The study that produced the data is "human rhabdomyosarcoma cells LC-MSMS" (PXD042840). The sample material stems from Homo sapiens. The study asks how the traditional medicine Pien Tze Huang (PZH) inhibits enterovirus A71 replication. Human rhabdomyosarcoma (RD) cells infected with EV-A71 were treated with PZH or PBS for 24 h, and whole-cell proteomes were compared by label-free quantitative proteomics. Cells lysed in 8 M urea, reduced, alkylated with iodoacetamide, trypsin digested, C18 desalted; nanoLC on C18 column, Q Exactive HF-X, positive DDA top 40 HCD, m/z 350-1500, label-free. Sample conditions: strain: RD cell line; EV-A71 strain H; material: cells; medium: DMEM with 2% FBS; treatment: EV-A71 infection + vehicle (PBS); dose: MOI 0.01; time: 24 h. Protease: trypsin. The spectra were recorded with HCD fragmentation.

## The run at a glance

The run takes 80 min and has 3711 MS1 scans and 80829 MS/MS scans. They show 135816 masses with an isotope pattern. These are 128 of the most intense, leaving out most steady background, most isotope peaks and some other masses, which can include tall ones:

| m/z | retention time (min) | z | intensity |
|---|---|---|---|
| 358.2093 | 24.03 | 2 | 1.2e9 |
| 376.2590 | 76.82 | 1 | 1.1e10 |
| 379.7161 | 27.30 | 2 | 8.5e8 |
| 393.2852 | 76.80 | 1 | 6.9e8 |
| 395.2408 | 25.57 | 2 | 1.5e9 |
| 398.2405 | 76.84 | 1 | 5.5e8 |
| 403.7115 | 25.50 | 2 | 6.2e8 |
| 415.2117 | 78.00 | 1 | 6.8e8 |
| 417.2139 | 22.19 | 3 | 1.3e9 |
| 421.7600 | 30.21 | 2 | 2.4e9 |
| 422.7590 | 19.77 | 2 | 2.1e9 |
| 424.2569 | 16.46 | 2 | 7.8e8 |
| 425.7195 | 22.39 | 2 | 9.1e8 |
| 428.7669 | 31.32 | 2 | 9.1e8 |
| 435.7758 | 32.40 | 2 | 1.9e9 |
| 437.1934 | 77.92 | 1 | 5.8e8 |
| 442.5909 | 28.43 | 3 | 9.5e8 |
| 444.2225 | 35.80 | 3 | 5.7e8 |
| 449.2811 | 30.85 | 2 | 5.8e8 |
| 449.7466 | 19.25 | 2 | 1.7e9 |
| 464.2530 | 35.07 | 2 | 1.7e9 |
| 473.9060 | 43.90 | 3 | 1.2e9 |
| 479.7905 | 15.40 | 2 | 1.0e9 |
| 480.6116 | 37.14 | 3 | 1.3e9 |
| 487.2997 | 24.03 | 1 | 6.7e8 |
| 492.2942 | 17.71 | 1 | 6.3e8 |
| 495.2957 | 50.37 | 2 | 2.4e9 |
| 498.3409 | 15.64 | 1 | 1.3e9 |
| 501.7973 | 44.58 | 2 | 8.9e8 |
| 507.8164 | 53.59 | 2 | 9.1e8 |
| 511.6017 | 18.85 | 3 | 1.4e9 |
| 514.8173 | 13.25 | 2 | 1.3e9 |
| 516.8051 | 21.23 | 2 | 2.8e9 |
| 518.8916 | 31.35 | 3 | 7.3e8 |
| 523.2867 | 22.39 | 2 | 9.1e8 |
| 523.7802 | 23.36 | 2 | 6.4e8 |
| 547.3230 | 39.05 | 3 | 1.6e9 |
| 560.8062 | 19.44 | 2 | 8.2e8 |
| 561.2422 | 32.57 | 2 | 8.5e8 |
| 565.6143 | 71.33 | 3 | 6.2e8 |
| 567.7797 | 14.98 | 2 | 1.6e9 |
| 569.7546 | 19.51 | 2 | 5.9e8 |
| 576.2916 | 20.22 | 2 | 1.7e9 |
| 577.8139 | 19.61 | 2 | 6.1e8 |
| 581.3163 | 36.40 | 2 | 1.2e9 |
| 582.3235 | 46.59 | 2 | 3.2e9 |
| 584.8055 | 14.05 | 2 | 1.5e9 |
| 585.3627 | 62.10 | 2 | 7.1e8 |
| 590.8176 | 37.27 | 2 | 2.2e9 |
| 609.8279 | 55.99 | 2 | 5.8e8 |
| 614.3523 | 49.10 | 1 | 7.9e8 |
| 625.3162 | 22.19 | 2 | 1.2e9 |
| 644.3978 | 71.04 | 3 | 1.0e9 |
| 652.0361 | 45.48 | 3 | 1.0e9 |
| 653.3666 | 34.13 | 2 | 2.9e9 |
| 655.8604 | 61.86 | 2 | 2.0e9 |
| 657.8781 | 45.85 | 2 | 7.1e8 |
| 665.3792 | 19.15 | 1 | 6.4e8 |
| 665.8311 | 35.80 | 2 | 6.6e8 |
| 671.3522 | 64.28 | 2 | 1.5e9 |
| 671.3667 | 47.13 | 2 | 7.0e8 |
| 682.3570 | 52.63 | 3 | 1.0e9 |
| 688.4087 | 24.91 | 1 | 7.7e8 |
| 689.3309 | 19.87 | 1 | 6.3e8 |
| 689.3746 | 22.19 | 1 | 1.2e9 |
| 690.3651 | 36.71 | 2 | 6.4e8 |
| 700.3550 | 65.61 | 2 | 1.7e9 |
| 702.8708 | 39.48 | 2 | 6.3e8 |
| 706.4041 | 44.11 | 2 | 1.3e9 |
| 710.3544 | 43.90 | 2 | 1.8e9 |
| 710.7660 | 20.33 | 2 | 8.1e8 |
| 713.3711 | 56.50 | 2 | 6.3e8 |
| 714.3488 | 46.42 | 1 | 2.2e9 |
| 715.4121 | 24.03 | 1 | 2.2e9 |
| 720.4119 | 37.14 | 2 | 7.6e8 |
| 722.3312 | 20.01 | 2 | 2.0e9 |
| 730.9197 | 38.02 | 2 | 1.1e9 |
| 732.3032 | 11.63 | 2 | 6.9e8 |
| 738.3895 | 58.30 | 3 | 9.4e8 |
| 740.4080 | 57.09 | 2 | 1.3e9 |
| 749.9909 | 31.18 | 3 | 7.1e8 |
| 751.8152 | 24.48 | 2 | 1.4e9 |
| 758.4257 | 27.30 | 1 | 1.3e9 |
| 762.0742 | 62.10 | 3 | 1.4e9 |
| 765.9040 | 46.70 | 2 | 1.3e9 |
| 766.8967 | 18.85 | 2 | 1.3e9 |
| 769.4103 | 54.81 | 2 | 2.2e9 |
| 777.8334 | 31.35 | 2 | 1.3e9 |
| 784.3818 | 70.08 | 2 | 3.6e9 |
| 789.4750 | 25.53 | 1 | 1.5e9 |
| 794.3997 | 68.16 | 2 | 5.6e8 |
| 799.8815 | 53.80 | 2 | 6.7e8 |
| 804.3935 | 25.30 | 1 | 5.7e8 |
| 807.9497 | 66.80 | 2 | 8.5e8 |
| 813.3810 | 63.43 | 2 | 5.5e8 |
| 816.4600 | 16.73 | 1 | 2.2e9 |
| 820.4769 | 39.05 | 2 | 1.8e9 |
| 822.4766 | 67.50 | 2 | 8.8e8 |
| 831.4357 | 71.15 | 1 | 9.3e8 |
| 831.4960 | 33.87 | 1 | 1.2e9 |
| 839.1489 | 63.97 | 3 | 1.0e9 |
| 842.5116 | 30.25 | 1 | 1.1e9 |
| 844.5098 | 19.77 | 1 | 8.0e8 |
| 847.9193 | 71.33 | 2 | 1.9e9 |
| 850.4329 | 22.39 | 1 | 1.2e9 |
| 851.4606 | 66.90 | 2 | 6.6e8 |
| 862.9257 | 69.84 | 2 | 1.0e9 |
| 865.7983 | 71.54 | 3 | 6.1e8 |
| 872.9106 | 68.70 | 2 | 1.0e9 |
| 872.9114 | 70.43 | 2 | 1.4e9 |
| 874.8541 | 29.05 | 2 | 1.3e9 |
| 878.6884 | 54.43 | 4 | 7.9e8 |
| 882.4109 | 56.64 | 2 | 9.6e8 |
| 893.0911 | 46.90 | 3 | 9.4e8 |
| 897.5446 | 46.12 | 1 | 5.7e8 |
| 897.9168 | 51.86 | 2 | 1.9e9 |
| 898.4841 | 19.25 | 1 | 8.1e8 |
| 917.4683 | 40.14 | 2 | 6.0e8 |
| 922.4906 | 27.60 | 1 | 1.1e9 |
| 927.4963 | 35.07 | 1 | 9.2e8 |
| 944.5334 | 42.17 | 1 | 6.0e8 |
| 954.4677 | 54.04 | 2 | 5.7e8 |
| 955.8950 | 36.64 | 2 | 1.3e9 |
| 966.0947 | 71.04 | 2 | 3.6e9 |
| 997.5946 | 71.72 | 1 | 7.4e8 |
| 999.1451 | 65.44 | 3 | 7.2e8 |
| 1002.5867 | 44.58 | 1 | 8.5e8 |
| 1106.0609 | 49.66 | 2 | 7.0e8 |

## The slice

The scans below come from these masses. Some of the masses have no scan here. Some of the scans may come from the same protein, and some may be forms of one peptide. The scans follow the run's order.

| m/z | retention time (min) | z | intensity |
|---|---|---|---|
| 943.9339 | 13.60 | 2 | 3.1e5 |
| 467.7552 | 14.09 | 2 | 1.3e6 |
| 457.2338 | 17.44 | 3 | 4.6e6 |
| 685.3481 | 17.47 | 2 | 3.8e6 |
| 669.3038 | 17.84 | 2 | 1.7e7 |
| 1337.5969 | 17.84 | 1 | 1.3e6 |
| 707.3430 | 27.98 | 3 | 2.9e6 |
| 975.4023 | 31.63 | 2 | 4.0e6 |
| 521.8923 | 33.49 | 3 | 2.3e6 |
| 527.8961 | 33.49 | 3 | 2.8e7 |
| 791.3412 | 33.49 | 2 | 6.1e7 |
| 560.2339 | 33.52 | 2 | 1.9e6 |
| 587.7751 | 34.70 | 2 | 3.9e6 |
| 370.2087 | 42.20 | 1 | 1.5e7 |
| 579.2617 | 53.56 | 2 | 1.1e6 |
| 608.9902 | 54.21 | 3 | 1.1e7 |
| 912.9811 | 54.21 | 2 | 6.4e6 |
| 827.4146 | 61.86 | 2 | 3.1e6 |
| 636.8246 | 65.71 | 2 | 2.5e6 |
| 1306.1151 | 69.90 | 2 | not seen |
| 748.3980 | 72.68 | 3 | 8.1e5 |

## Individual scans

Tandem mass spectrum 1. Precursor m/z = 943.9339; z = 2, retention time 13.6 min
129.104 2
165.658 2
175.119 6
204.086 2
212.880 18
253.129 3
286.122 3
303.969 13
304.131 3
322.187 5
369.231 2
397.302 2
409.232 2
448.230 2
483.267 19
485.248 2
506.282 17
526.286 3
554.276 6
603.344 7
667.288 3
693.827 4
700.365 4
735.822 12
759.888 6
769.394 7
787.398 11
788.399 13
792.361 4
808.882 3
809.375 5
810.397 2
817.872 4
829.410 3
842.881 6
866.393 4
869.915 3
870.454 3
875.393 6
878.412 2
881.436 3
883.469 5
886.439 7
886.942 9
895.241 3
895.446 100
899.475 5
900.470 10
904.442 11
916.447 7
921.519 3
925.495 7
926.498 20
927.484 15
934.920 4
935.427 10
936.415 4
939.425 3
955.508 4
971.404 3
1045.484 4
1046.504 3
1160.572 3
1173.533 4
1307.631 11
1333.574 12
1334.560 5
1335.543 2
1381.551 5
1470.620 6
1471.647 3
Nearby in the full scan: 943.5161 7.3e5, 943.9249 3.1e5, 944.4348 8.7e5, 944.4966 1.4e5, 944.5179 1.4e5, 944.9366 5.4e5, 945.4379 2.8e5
Peak labels:
ion	m/z
y2 +PH	253.129
y3 +R	409.232
y4 +P	506.282
y6 +GH	700.365
y7 +E	829.410
y8 +S	916.447
y9 +E	1045.484
y10 +Q	1173.533
y11 +C[+57.0215]	1333.574
y11++	667.288
y12 +H	1470.620
y12++	735.822
y13++ +L	792.361
y14++ +T	842.881
y15++ +A	878.412
b3 +MAT	304.131
b5 +LH	554.276
b8 +C[+57.0215]QE	971.404
b12	1381.551
b14++ +PR	817.872
b15++ +P	866.393
b3-H2O	286.122
p-H2O++	934.920
p-NH3++	935.427
Putative peptide: MATLHC[+57.0215]QESEGHPRPH
Match confidence: fairly confident

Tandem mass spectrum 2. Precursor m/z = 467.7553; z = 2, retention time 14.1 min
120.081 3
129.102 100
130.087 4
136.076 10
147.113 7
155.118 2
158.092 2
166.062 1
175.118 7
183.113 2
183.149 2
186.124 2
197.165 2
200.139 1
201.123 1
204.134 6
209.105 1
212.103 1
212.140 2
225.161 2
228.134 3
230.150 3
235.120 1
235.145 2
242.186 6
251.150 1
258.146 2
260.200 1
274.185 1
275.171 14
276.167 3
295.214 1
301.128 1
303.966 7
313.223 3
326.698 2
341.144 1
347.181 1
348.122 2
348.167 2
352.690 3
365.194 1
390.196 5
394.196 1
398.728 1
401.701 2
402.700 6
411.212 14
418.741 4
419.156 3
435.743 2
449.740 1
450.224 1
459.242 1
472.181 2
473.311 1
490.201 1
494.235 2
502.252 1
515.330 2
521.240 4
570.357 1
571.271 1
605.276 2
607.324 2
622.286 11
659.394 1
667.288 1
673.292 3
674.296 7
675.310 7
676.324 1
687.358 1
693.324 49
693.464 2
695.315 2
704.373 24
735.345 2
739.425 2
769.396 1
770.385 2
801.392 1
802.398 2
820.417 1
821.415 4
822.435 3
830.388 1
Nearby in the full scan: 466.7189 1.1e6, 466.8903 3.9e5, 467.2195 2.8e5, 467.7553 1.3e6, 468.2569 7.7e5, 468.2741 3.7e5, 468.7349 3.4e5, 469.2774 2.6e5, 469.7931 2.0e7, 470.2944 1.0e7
Peak labels:
ion	m/z
y1 +K	147.113
y2 +G	204.134
y3 +A	275.171
y4 +D	390.196
y5 +M	521.240
y6 +T	622.286
y7 +A	693.324
y8 +K	821.415
y8++	411.212
b2 +LK	242.186
b3 +A	313.223
y1-H2O	129.102
y1-NH3	130.087
y2-H2O	186.124
y3-NH3	258.146
y7-H2O	675.310
y8-NH3++	402.700
b2-NH3	225.161
b3-H2O	295.214
b8-H2O	770.385
p-NH3++	459.242
int. TMD	348.122
int. ATMD	419.156
Putative peptide: LKATMDAGK
Match confidence: confident

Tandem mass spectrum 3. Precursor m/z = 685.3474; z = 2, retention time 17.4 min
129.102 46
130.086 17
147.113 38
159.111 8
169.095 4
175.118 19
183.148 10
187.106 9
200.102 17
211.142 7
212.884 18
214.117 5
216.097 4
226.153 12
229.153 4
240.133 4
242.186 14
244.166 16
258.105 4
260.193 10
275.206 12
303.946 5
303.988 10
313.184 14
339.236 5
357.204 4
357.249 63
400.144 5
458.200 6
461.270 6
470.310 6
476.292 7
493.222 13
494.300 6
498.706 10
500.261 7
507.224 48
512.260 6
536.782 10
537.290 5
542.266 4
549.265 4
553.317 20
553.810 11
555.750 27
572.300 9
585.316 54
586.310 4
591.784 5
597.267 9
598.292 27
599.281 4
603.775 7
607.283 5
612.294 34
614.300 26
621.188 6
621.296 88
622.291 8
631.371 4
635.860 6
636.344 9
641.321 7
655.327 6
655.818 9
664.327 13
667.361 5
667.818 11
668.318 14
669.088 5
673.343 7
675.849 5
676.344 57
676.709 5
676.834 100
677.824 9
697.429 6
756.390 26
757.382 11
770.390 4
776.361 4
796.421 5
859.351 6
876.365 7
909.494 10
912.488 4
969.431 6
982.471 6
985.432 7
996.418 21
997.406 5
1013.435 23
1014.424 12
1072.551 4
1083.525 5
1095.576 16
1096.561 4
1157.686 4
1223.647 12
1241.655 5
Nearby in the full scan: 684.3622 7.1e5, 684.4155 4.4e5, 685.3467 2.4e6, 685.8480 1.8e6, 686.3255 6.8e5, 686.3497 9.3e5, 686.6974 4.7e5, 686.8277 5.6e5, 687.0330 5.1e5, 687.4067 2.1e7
Peak labels:
ion	m/z
y1 +K	147.113
y2 +L	260.193
y3 +P	357.249
y4 +H	494.300
y5++ +M	313.184
y6 +M	756.390
y10++	607.283
b5	614.300
b7 +MM	876.365
b8 +H	1013.435
b8++	507.224
b9++ +P	555.750
b10++ +L	612.294
y1-H2O	129.102
y1-NH3	130.086
y2-H2O	242.186
y3-H2O	339.236
y10-H2O++	598.292
b5-NH3	597.267
b7-NH3	859.351
b8-NH3	996.418
b8-NH3++	498.706
b10-NH3++	603.775
a5	586.310
p-H2O++	676.344
p-NH3++	676.834
int. PL-CO	183.148
int. PL	211.142
int. MMH	400.144
int. RGED	458.200
Putative peptide: RRGEDMMHPLK
Match confidence: confident

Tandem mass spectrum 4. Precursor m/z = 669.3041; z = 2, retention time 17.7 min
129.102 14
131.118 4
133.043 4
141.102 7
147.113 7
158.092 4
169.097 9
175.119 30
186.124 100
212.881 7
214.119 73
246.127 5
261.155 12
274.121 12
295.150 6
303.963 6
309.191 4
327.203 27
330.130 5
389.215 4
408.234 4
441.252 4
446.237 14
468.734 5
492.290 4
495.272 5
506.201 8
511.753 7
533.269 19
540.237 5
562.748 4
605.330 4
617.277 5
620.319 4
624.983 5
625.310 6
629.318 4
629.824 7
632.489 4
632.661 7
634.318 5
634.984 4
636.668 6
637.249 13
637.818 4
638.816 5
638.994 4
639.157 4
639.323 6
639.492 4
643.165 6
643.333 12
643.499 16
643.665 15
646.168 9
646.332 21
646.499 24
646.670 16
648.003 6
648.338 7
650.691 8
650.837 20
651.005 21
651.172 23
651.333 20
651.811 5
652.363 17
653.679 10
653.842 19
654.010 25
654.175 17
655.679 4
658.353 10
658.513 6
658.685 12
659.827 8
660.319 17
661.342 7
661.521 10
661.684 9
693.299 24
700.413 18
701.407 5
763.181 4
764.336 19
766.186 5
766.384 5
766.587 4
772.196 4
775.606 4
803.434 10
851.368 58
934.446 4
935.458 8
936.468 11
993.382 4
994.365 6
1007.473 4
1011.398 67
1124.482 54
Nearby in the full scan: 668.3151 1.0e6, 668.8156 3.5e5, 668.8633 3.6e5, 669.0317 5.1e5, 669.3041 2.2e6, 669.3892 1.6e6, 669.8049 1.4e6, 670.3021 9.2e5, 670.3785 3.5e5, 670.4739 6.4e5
Peak labels:
ion	m/z
y1 +K	147.113
y3 +GG	261.155
y4 +Q	389.215
y5 +G	446.237
y6 +S	533.269
y7 +C[+57.0215]	693.299
y8 +A	764.336
y9 +S	851.368
y10 +C[+57.0215]	1011.398
y10++	506.201
y11 +L	1124.482
y11++	562.748
b2 +NV	214.119
b3 +L	327.203
y1-H2O	129.102
y10-H2O	993.382
y10-NH3	994.365
b3-H2O	309.191
a2	186.124
int. LC[+57.0215]-CO	246.127
int. LC[+57.0215]	274.121
C(cam) immonium	133.043
Putative peptide: NVLC[+57.0215]SAC[+57.0215]SGQGGK
Match confidence: confident

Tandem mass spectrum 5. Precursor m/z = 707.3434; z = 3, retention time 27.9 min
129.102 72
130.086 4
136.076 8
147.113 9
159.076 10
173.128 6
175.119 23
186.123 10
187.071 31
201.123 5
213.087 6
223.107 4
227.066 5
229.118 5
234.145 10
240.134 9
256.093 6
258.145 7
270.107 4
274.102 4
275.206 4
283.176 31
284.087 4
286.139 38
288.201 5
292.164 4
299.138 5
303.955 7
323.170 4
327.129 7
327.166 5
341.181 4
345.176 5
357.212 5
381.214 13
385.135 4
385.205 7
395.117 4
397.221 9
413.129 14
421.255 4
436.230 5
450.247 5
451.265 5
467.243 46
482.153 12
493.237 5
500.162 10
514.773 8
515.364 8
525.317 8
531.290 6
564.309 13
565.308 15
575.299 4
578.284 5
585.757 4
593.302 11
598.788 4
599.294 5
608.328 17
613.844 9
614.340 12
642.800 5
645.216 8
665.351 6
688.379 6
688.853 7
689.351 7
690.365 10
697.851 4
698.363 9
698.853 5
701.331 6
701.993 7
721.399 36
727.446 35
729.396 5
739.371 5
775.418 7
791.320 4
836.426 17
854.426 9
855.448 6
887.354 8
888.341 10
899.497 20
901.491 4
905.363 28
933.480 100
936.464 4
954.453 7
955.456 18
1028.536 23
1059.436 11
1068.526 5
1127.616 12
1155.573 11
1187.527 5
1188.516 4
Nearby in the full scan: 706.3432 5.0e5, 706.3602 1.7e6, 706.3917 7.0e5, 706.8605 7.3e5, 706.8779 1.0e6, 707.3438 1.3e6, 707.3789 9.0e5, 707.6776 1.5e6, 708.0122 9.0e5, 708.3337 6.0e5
Peak labels:
ion	m/z
y1 +R	175.119
y2 +I	288.201
y3 +Y	451.265
y4 +N	565.308
y6 +GV	721.399
y7 +D	836.426
y8 +P	933.480
y8++	467.243
y9++ +K	531.290
y11++ +PG	608.328
y12++ +N	665.351
y13++ +K	729.396
b2 +[-17.0265]-QD	227.066
b3 +G	284.087
b4 +E	413.129
b5 +S	500.162
b7 +YK	791.320
b8 +N	905.363
b10 +PG	1059.436
b11 +K	1187.527
b12++ +P	642.800
b4-H2O	395.117
b5-H2O	482.153
b6-H2O	645.216
b8-H2O	887.354
b8-NH3	888.341
b11-NH3++	585.757
a3	256.093
a4	385.135
p-H2O+++	701.331
int. PDG	270.107
int. GES	274.102
int. PGK	283.176
int. KPD	341.181
int. KNPG	397.221
int. SYKN	493.237
Y immonium	136.076
Putative peptide: [-17.0265]-QDGESYKNPGKPDGVNYIR
Match confidence: confident
Probably mixed in: GEVVEGDPDKVLR/2 at m/z 706.88, with b2 187.071, b3 286.139, b4 385.205, y4 515.364, y6 727.446, y8 899.497, y9 1028.536

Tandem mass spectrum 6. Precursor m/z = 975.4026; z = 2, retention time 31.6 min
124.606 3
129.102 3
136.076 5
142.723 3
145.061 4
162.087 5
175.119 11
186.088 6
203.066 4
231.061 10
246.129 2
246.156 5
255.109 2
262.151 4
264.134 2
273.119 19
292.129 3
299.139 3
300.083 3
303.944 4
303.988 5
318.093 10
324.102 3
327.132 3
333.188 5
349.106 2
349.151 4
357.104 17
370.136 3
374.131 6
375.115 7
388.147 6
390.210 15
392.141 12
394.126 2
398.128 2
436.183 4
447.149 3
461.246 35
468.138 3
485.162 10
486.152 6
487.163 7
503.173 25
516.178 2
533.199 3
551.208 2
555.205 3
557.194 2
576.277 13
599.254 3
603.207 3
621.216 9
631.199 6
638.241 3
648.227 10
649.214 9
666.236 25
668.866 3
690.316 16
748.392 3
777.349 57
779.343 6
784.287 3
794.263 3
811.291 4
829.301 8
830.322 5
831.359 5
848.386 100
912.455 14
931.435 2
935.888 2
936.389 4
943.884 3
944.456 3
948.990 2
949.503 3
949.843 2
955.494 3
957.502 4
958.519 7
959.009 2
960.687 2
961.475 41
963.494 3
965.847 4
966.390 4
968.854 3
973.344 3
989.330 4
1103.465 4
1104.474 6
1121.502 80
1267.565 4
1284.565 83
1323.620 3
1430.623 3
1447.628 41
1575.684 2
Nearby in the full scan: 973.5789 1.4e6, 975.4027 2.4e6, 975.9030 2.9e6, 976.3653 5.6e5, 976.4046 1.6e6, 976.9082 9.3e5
Peak labels:
ion	m/z
y1 +R	175.119
y2 +A	246.156
y3 +S	333.188
y4 +G	390.210
y5 +A	461.246
y6 +D	576.277
y7 +N	690.316
y8 +S	777.349
y9 +A	848.386
y10 +I	961.475
y11 +C[+57.0215]	1121.502
y12 +Y	1284.565
y13 +Y	1447.628
y14 +Q	1575.684
b2 +DD	231.061
b3 +S	318.093
b4 +G	375.115
b5 +Q	503.173
b6 +Y	666.236
b7 +Y	829.301
b8 +C[+57.0215]	989.330
y9-NH3	831.359
y11-NH3	1104.474
y14-H2O++	779.343
b3-H2O	300.083
b4-H2O	357.104
b5-H2O	485.162
b6-H2O	648.227
b6-NH3	649.214
b7-H2O	811.291
a2	203.066
a6	638.241
p-H2O++	966.390
int. SG	145.061
int. GQ	186.088
int. SGQ-H2O	255.109
int. QY-CO	264.134
int. SGQ	273.119
int. QY	292.129
int. YY-CO	299.139
int. YC[+57.0215]	324.102
int. YY	327.132
int. GQY	349.151
int. DSGQ	388.147
int. SGQY	436.183
int. YYC[+57.0215]	487.163
Y immonium	136.076
Putative peptide: DDSGQYYC[+57.0215]IASNDAGSAR
Match confidence: confident

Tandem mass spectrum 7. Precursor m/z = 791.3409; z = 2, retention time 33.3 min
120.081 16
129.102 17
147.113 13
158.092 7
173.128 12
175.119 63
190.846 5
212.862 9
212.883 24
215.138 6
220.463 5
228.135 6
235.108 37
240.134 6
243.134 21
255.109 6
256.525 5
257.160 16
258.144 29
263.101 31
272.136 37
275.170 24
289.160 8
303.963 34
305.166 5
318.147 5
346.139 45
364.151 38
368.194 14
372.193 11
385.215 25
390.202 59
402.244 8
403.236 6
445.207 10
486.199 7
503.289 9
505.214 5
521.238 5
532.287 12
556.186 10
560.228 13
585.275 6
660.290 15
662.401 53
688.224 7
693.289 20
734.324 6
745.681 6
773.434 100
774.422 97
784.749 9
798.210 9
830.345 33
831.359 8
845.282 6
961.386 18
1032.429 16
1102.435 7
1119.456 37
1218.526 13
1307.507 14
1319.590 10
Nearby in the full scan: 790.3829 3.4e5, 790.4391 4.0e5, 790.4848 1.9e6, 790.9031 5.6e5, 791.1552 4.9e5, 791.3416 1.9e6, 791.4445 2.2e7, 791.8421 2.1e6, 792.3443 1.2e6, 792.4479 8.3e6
Peak labels:
ion	m/z
y1 +K	147.113
y2 +Q	275.170
y3 +D	390.202
y4 +M	521.238
y6 +GD	693.289
y7 +H	830.345
y8 +M	961.386
y9 +A	1032.429
y10 +S	1119.456
y10++	560.228
y11 +V	1218.526
y12 +T	1319.590
y12++	660.290
b2 +DF	263.101
b3 +T	364.151
b12	1307.507
y1-H2O	129.102
y2-H2O	257.160
y2-NH3	258.144
y3-H2O	372.193
y10-NH3	1102.435
b3-H2O	346.139
b4-H2O	445.207
b7-H2O	734.324
a2	235.108
F immonium	120.081
Putative peptide: DFTVSAMHGDMDQK
Match confidence: confident

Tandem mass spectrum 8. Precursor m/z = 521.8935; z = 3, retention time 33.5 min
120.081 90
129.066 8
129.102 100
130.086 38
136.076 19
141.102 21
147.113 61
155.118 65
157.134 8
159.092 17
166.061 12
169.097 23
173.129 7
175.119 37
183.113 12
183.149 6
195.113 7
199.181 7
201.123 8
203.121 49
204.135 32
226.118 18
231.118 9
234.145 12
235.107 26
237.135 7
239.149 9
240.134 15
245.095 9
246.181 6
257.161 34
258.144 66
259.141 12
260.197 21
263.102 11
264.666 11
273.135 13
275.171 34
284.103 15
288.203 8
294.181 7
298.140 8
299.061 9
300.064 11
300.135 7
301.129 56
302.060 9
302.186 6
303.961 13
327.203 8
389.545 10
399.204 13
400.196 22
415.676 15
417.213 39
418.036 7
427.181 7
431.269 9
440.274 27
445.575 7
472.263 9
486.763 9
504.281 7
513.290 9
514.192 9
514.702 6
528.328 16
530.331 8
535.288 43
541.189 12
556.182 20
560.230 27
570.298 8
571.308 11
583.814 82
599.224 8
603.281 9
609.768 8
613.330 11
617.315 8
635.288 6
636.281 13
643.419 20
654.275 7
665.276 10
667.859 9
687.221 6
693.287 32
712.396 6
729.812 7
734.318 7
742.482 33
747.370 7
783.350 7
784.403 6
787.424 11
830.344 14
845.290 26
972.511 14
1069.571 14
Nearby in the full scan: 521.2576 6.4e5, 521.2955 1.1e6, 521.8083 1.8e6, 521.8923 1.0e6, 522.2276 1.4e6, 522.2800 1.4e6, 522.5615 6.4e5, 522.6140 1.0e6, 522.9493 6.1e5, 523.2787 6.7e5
Against scan 7, this peptide measures about 18.01 Da lighter. Recurring here: that scan's b2, y1, y2, y6, y7 and y10++.
Peak labels:
ion	m/z
y1 +K	147.113
y2 +Q	275.171
y6	693.287
y7 +H	830.344
y7++	415.676
y10++ +SAM	560.230
y11++ +V	609.768
b2 +DF	263.102
b6	603.281
b7 +M	734.318
y1-H2O	129.102
y1-NH3	130.086
y2-H2O	257.161
y2-NH3	258.144
b2-H2O	245.095
a2	235.107
int. FT[-18.0106]VS	417.213
F immonium	120.081
Putative peptide: DFT[-18.0106]VSAMHGDMDQK
Match confidence: leaning
Alternative assignments: D[-18.0106]FTVSAMHGDMDQK - doubtful
The site of the modification is ambiguous.

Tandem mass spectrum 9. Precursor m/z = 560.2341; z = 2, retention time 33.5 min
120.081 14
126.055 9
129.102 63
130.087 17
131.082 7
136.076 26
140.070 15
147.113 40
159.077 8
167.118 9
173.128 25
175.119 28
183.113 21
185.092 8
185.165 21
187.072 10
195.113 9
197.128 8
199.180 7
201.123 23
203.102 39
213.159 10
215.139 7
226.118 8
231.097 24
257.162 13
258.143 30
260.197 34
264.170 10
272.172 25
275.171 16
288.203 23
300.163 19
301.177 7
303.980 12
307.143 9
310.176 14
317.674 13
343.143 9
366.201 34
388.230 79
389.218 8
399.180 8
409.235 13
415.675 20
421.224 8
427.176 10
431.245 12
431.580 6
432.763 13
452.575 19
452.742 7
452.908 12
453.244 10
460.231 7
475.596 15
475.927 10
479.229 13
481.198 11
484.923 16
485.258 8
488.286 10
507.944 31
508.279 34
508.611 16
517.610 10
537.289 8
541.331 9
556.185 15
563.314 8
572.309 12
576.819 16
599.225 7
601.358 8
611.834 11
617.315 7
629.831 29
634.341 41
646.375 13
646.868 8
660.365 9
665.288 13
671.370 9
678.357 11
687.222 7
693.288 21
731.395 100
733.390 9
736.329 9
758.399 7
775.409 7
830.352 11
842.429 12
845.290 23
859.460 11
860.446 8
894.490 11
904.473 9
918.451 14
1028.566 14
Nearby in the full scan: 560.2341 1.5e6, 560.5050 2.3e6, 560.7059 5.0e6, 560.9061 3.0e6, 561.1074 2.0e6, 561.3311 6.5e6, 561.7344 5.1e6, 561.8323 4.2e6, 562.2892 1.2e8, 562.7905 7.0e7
Relative to scan 7, this peptide measures about 462.21 Da lighter. The two peak together, so the shorter may have broken off the longer in the ion source. Shared peaks include that scan's y1, y2, y6 and y7. Moved by the same mass: that scan's b12 to 845.290 (b8 here).
Peak labels:
ion	m/z
y1 +K	147.113
y2 +Q	275.171
y6	693.288
y7 +H	830.352
y7++	415.675
y8++ +M	481.198
b2 +SA	159.077
b4 +MH	427.176
b6 +GD	599.225
b8 +MD	845.290
y1-H2O	129.102
y1-NH3	130.087
y2-H2O	257.162
y2-NH3	258.143
a2	131.082
a4	399.180
Putative peptide: SAMHGDMDQK
Match confidence: fairly confident

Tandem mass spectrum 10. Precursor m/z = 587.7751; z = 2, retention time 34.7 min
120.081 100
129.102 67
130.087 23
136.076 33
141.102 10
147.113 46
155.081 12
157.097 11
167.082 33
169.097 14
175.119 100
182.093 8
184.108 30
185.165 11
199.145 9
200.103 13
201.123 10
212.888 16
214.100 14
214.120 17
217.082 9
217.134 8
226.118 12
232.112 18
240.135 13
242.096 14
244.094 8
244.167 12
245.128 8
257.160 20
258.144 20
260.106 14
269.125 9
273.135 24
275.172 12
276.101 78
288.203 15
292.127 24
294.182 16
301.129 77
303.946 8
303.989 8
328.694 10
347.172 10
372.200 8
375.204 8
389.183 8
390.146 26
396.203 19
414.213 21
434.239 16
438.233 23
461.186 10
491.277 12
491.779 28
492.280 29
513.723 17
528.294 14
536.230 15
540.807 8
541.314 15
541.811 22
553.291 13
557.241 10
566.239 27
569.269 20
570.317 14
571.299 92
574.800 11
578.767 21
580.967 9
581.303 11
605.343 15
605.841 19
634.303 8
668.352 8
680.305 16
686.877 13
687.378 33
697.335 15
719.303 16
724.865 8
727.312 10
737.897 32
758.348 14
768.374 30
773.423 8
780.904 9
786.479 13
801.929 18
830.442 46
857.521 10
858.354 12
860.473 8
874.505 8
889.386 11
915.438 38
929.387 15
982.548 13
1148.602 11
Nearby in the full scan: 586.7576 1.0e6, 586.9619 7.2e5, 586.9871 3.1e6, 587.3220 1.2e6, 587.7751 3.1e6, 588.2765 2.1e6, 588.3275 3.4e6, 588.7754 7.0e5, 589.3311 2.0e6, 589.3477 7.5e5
Peak labels:
ion	m/z
y1 +K	147.113
y2 +Q	275.172
y3 +Y	438.233
y4 +M	569.269
y5 +Q	697.335
y6 +A	768.374
y7 +F	915.438
b2 +QM	260.106
y1-H2O	129.102
y1-NH3	130.087
y2-H2O	257.160
y2-NH3	258.144
y5-NH3	680.305
b2-H2O	242.096
b3-NH3	390.146
b4-NH3	461.186
b6-H2O	719.303
a2	232.112
p-H2O++	578.767
int. FAQ	347.172
F immonium	120.081
Y immonium	136.076
Putative peptide: QMFAQMYQK
Match confidence: confident

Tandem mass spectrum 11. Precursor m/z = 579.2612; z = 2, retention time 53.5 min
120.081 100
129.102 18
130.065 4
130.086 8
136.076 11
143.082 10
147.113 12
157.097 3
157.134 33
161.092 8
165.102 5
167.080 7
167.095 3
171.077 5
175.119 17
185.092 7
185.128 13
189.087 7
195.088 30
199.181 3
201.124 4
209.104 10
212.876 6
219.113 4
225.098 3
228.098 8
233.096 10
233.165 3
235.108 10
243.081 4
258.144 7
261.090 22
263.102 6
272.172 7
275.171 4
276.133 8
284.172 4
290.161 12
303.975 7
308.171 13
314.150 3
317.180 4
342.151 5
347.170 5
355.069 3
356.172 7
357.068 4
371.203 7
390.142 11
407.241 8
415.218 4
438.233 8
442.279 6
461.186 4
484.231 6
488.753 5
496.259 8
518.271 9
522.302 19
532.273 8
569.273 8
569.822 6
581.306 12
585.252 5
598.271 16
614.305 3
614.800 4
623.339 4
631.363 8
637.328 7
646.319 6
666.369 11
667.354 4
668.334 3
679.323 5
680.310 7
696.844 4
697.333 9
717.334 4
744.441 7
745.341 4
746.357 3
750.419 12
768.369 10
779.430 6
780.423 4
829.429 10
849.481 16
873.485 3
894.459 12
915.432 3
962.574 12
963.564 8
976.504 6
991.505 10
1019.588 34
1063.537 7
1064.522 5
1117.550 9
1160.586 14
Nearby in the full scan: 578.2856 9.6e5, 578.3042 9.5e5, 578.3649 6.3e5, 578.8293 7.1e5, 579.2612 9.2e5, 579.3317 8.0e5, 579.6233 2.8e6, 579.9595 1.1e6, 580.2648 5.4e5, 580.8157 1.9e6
Compared with scan 10, this peptide measures about 17.03 Da lighter. Shared peaks include scan 10's y1, y2, y3, y4, y5, y6 and y7. Shifted by that mass: that scan's b2 to 243.081.
Peak labels:
ion	m/z
y1 +K	147.113
y2 +Q	275.171
y3 +Y	438.233
y4 +M	569.273
y5 +Q	697.333
y6 +A	768.369
y7 +F	915.432
b2 +[-17.0265]-QM	243.081
b3 +F	390.142
b4 +A	461.186
y1-H2O	129.102
y1-NH3	130.086
y2-NH3	258.144
y5-NH3	680.310
int. FAQ	347.170
F immonium	120.081
Y immonium	136.076
Putative peptide: [-17.0265]-QMFAQMYQK
Match confidence: confident
Probably mixed in: STGVFQDEELLFSHK/3 at m/z 579.62, with b2 189.087, y2 284.172, y3 371.203, y4 518.271, y6 744.441, y7 873.485, y9 1117.550

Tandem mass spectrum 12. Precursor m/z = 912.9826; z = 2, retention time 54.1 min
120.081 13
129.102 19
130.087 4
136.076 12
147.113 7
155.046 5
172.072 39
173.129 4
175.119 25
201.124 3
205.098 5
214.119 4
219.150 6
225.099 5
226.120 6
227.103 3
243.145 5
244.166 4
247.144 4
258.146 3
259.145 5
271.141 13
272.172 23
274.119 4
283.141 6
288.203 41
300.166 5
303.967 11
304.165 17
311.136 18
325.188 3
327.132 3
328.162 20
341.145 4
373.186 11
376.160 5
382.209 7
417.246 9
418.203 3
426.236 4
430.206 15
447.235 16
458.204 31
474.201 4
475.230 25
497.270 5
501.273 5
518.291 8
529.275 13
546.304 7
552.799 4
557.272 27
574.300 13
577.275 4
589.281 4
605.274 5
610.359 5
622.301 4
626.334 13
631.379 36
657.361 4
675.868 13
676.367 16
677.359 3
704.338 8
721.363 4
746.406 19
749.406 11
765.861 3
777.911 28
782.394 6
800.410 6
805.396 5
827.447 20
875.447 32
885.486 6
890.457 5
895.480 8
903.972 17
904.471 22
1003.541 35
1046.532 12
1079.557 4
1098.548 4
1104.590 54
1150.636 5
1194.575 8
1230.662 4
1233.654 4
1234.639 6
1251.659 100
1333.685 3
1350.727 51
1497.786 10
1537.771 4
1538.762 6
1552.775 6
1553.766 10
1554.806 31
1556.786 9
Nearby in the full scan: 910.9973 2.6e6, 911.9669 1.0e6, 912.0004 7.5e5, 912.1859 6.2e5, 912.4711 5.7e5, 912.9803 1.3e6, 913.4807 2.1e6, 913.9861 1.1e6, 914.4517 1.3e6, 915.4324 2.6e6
Peak labels:
ion	m/z
y1 +R	175.119
y2 +I	288.203
y3 +E	417.246
y4 +T	518.291
y5 +L	631.379
y6 +D	746.406
y7 +E	875.447
y8 +K	1003.541
y9 +T	1104.590
y9++	552.799
y10 +F	1251.659
y10++	626.334
y11 +V	1350.727
y11++	675.868
y12 +F	1497.786
y12++	749.406
y13 +G	1554.806
y13++	777.911
y14++ +V	827.447
b2 +GN	172.072
b3 +V	271.141
b4 +G	328.162
b5 +F	475.230
b6 +V	574.300
b7 +F	721.363
b10 +TKE	1079.557
b11 +D	1194.575
y4-NH3	501.273
y10-H2O	1233.654
y10-NH3	1234.639
b2-NH3	155.046
b4-NH3	311.136
b5-NH3	458.204
b6-NH3	557.272
b7-NH3	704.338
b8-NH3	805.396
b11-NH3++	589.281
a3	243.145
a4	300.166
a5	447.235
a6	546.304
p-H2O++	903.972
p-NH3++	904.471
int. GF	205.098
int. NV	214.119
int. FV-CO	219.150
int. FV	247.144
int. KE	258.146
int. VGF	304.165
F immonium	120.081
y11++ 13C	676.367
Putative peptide: GNVGFVFTKEDLTEIR
Match confidence: confident

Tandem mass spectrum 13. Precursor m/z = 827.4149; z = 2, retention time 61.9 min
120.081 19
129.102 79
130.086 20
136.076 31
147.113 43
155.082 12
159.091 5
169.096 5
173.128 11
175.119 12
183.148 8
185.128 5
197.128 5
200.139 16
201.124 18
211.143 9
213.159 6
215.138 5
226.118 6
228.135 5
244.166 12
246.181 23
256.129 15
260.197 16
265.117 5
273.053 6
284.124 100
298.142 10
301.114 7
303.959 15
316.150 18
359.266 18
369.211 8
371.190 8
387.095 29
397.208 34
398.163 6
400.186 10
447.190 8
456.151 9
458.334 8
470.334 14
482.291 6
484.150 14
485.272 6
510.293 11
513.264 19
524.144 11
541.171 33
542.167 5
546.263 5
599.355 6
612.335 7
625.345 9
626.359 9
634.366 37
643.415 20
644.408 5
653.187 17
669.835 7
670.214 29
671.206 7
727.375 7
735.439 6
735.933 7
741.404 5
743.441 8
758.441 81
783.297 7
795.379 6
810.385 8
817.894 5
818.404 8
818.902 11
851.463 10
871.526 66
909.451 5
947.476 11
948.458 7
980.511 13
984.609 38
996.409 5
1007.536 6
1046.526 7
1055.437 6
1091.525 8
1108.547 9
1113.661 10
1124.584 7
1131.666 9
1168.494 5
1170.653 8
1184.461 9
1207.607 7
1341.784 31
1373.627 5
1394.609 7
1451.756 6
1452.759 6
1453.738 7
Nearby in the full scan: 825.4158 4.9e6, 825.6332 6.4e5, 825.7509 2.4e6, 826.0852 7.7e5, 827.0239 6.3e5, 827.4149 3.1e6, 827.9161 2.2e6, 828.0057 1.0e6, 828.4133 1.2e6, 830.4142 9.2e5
Peak labels:
ion	m/z
y1 +K	147.113
y2 +L	260.197
y4 +PI	470.334
y7 +HDE	851.463
y8 +E	980.511
y9 +Q	1108.547
y11++ +MV	669.835
b2 +LS	201.124
b3 +D	316.150
b4 +M	447.190
b5 +V	546.263
b9	1055.437
b12 +EPI	1394.609
y1-H2O	129.102
y1-NH3	130.086
y9-NH3	1091.525
b3-H2O	298.142
a2	173.128
p-H2O++	818.404
p-NH3++	818.902
Putative peptide: LSDMVQEHDEPILK
Match confidence: confident

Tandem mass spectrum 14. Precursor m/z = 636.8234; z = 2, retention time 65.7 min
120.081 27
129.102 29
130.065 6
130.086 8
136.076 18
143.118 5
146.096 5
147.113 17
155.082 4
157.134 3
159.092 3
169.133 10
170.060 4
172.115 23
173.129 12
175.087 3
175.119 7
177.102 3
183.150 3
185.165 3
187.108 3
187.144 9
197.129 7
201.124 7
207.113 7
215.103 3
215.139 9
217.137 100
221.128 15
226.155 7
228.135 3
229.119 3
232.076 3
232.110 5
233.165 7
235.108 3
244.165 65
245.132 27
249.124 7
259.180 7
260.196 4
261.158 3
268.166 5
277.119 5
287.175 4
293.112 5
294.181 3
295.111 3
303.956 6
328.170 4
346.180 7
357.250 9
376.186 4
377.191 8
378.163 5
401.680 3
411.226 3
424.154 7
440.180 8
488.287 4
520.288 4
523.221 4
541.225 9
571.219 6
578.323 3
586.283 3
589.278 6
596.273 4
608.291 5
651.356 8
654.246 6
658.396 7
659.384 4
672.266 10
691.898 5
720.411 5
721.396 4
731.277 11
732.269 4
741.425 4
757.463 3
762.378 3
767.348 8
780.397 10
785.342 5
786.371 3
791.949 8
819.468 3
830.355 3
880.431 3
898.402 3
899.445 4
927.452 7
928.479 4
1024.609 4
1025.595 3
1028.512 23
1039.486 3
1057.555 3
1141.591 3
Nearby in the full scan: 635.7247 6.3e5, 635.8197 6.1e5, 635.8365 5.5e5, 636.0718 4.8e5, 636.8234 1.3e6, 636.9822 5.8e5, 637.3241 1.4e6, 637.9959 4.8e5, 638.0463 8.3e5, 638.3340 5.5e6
Peak labels: nothing assigned
Putative peptide: no reliable match

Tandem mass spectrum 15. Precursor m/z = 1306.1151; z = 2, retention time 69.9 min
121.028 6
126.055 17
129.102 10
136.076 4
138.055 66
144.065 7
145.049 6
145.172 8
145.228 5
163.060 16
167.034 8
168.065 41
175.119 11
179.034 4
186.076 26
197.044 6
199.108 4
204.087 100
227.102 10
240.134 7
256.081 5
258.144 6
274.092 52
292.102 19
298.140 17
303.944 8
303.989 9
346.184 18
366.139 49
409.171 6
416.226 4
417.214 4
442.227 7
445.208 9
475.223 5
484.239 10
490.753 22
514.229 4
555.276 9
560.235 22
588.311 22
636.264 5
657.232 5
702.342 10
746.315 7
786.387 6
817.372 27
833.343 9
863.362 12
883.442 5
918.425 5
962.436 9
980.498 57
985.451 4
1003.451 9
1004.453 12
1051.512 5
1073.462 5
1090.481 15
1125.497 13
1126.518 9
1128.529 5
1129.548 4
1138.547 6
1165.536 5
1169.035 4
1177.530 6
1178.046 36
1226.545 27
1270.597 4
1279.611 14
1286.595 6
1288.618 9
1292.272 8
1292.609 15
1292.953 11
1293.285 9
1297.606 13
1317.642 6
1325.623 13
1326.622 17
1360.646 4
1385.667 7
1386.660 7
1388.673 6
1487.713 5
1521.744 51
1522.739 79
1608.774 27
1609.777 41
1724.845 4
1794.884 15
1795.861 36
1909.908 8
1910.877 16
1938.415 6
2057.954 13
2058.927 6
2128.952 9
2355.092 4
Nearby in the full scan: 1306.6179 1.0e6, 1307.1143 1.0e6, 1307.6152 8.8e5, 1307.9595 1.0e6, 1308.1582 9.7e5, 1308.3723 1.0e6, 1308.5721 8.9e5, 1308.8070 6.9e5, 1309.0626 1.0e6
Peak labels:
ion	m/z
y1 +R	175.119
y3 +GN	346.184
y4 +E	475.223
y5 +L	588.311
y7 +C[+57.0215]D	863.362
y8 +V	962.436
y9 +Y	1125.497
y10 +T	1226.545
y11 +V	1325.623
y13 +PV	1521.744
y14 +S	1608.774
y20++	1177.530
b2 +KE	258.144
b4 +PE	484.239
b5 +A	555.276
b6 +F	702.342
b7 +D	817.372
b8 +W	1003.451
b9 +S	1090.481
b11 +PV	1286.595
b12 +V	1385.667
y20-NH3++	1169.035
b2-H2O	240.134
b8-H2O	985.451
b9-NH3	1073.462
p-NH3++	1297.606
int. PEA	298.140
int. PEAF	445.208
int. PEAFD	560.235
int. PEAFDW	746.315
Y immonium	136.076
b8 13C	1004.453
y11 13C	1326.622
b12 13C	1386.660
y13 13C	1522.739
y14 13C	1609.777
Putative peptide: KEPEAFDWSPVVTYVC[+57.0215]DLEGNR
Match confidence: confident

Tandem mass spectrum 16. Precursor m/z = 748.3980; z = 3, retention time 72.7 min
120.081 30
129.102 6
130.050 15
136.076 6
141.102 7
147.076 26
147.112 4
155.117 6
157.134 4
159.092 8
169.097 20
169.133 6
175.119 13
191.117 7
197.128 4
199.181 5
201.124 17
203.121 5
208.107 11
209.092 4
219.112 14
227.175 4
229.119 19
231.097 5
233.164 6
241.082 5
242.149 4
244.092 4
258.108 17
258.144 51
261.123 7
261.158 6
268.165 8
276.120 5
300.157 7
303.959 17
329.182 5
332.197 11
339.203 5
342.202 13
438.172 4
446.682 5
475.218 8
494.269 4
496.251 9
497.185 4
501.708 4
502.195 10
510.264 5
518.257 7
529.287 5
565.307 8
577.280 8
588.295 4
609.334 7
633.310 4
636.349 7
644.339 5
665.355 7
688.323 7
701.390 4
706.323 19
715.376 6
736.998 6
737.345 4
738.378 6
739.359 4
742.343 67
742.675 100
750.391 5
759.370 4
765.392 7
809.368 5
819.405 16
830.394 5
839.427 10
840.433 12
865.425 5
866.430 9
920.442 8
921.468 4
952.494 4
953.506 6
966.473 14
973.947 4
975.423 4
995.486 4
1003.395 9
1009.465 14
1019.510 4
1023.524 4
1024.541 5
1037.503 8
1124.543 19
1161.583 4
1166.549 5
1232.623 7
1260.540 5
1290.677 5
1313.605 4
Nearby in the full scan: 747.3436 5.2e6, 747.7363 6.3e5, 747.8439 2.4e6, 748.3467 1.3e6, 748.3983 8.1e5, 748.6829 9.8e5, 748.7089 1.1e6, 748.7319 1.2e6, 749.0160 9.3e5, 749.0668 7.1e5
Peak labels:
ion	m/z
y3 +PAA	258.144
y4 +A	329.182
b2 +AF	219.112
b3 +L	332.197
b5 +AD	518.257
b9	920.442
b10 +V	1019.510
b12 +AA	1161.583
b13 +A	1232.623
a2	191.117
F immonium	120.081
Putative peptide: AFLADPSAFVAAAPVAAATTAAPAA
Match confidence: fairly confident

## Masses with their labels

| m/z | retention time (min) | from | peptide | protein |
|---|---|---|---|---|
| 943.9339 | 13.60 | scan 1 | MATLHC[+57.0215]QESEGHPRPH | JAM3 |
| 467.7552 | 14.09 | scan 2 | LKATMDAGK | AK2 |
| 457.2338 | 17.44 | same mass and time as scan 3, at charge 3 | RRGEDMMHPLK | DNAJA2 |
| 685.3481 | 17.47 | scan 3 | RRGEDMMHPLK | DNAJA2 |
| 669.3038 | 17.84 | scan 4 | NVLC[+57.0215]SAC[+57.0215]SGQGGK | DNAJA2 |
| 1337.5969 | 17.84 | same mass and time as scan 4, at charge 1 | NVLC[+57.0215]SAC[+57.0215]SGQGGK | DNAJA2 |
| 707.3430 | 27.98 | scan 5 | [-17.0265]-QDGESYKNPGKPDGVNYIR | JAM3 |
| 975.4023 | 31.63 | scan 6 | DDSGQYYC[+57.0215]IASNDAGSAR | JAM3 |
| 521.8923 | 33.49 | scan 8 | DFT[-18.0106]VSAMHGDMDQK (site uncertain) | EIF4A1 |
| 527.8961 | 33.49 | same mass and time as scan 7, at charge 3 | DFTVSAMHGDMDQK | EIF4A1 |
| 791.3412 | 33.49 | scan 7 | DFTVSAMHGDMDQK | EIF4A1 |
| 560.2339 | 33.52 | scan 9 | SAMHGDMDQK | EIF4A1 |
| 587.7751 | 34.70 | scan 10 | QMFAQMYQK | ANXA7 |
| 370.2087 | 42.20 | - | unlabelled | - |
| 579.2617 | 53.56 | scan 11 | [-17.0265]-QMFAQMYQK | ANXA7 |
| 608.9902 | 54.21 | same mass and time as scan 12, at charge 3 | GNVGFVFTKEDLTEIR | RPLP0 (or a close relative) |
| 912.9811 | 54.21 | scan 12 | GNVGFVFTKEDLTEIR | RPLP0 (or a close relative) |
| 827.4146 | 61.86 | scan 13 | LSDMVQEHDEPILK | NAP1L1 |
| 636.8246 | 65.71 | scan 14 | unlabelled | - |
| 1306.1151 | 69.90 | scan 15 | KEPEAFDWSPVVTYVC[+57.0215]DLEGNR | NNMT |
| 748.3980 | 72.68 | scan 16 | AFLADPSAFVAAAPVAAATTAAPAA | RPLP0 |

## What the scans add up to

- Scans 1, 5 and 6: 3 peptides of Junctional adhesion molecule C (JAM3, Q9BX67). These scans cover residues 155-170, 212-229 and 277-295 of its 310 residues.
- Scans 3 and 4: 2 peptides of DnaJ homolog subfamily A member 2 (DNAJA2, O60884). These scans cover residues 111-121 and 140-152 of its 412 residues.
- Scans 7, 8 and 9: 2 peptides of Eukaryotic initiation factor 4A-I (EIF4A1, P60842). These scans cover residues 296-309 of its 406 residues.
- Scans 12 and 16: 2 peptides of Large ribosomal subunit protein uL10 (RPLP0, P05388). These scans cover residues 84-99 and 267-291 of its 317 residues. 1 of the peptides could also come from a close relative.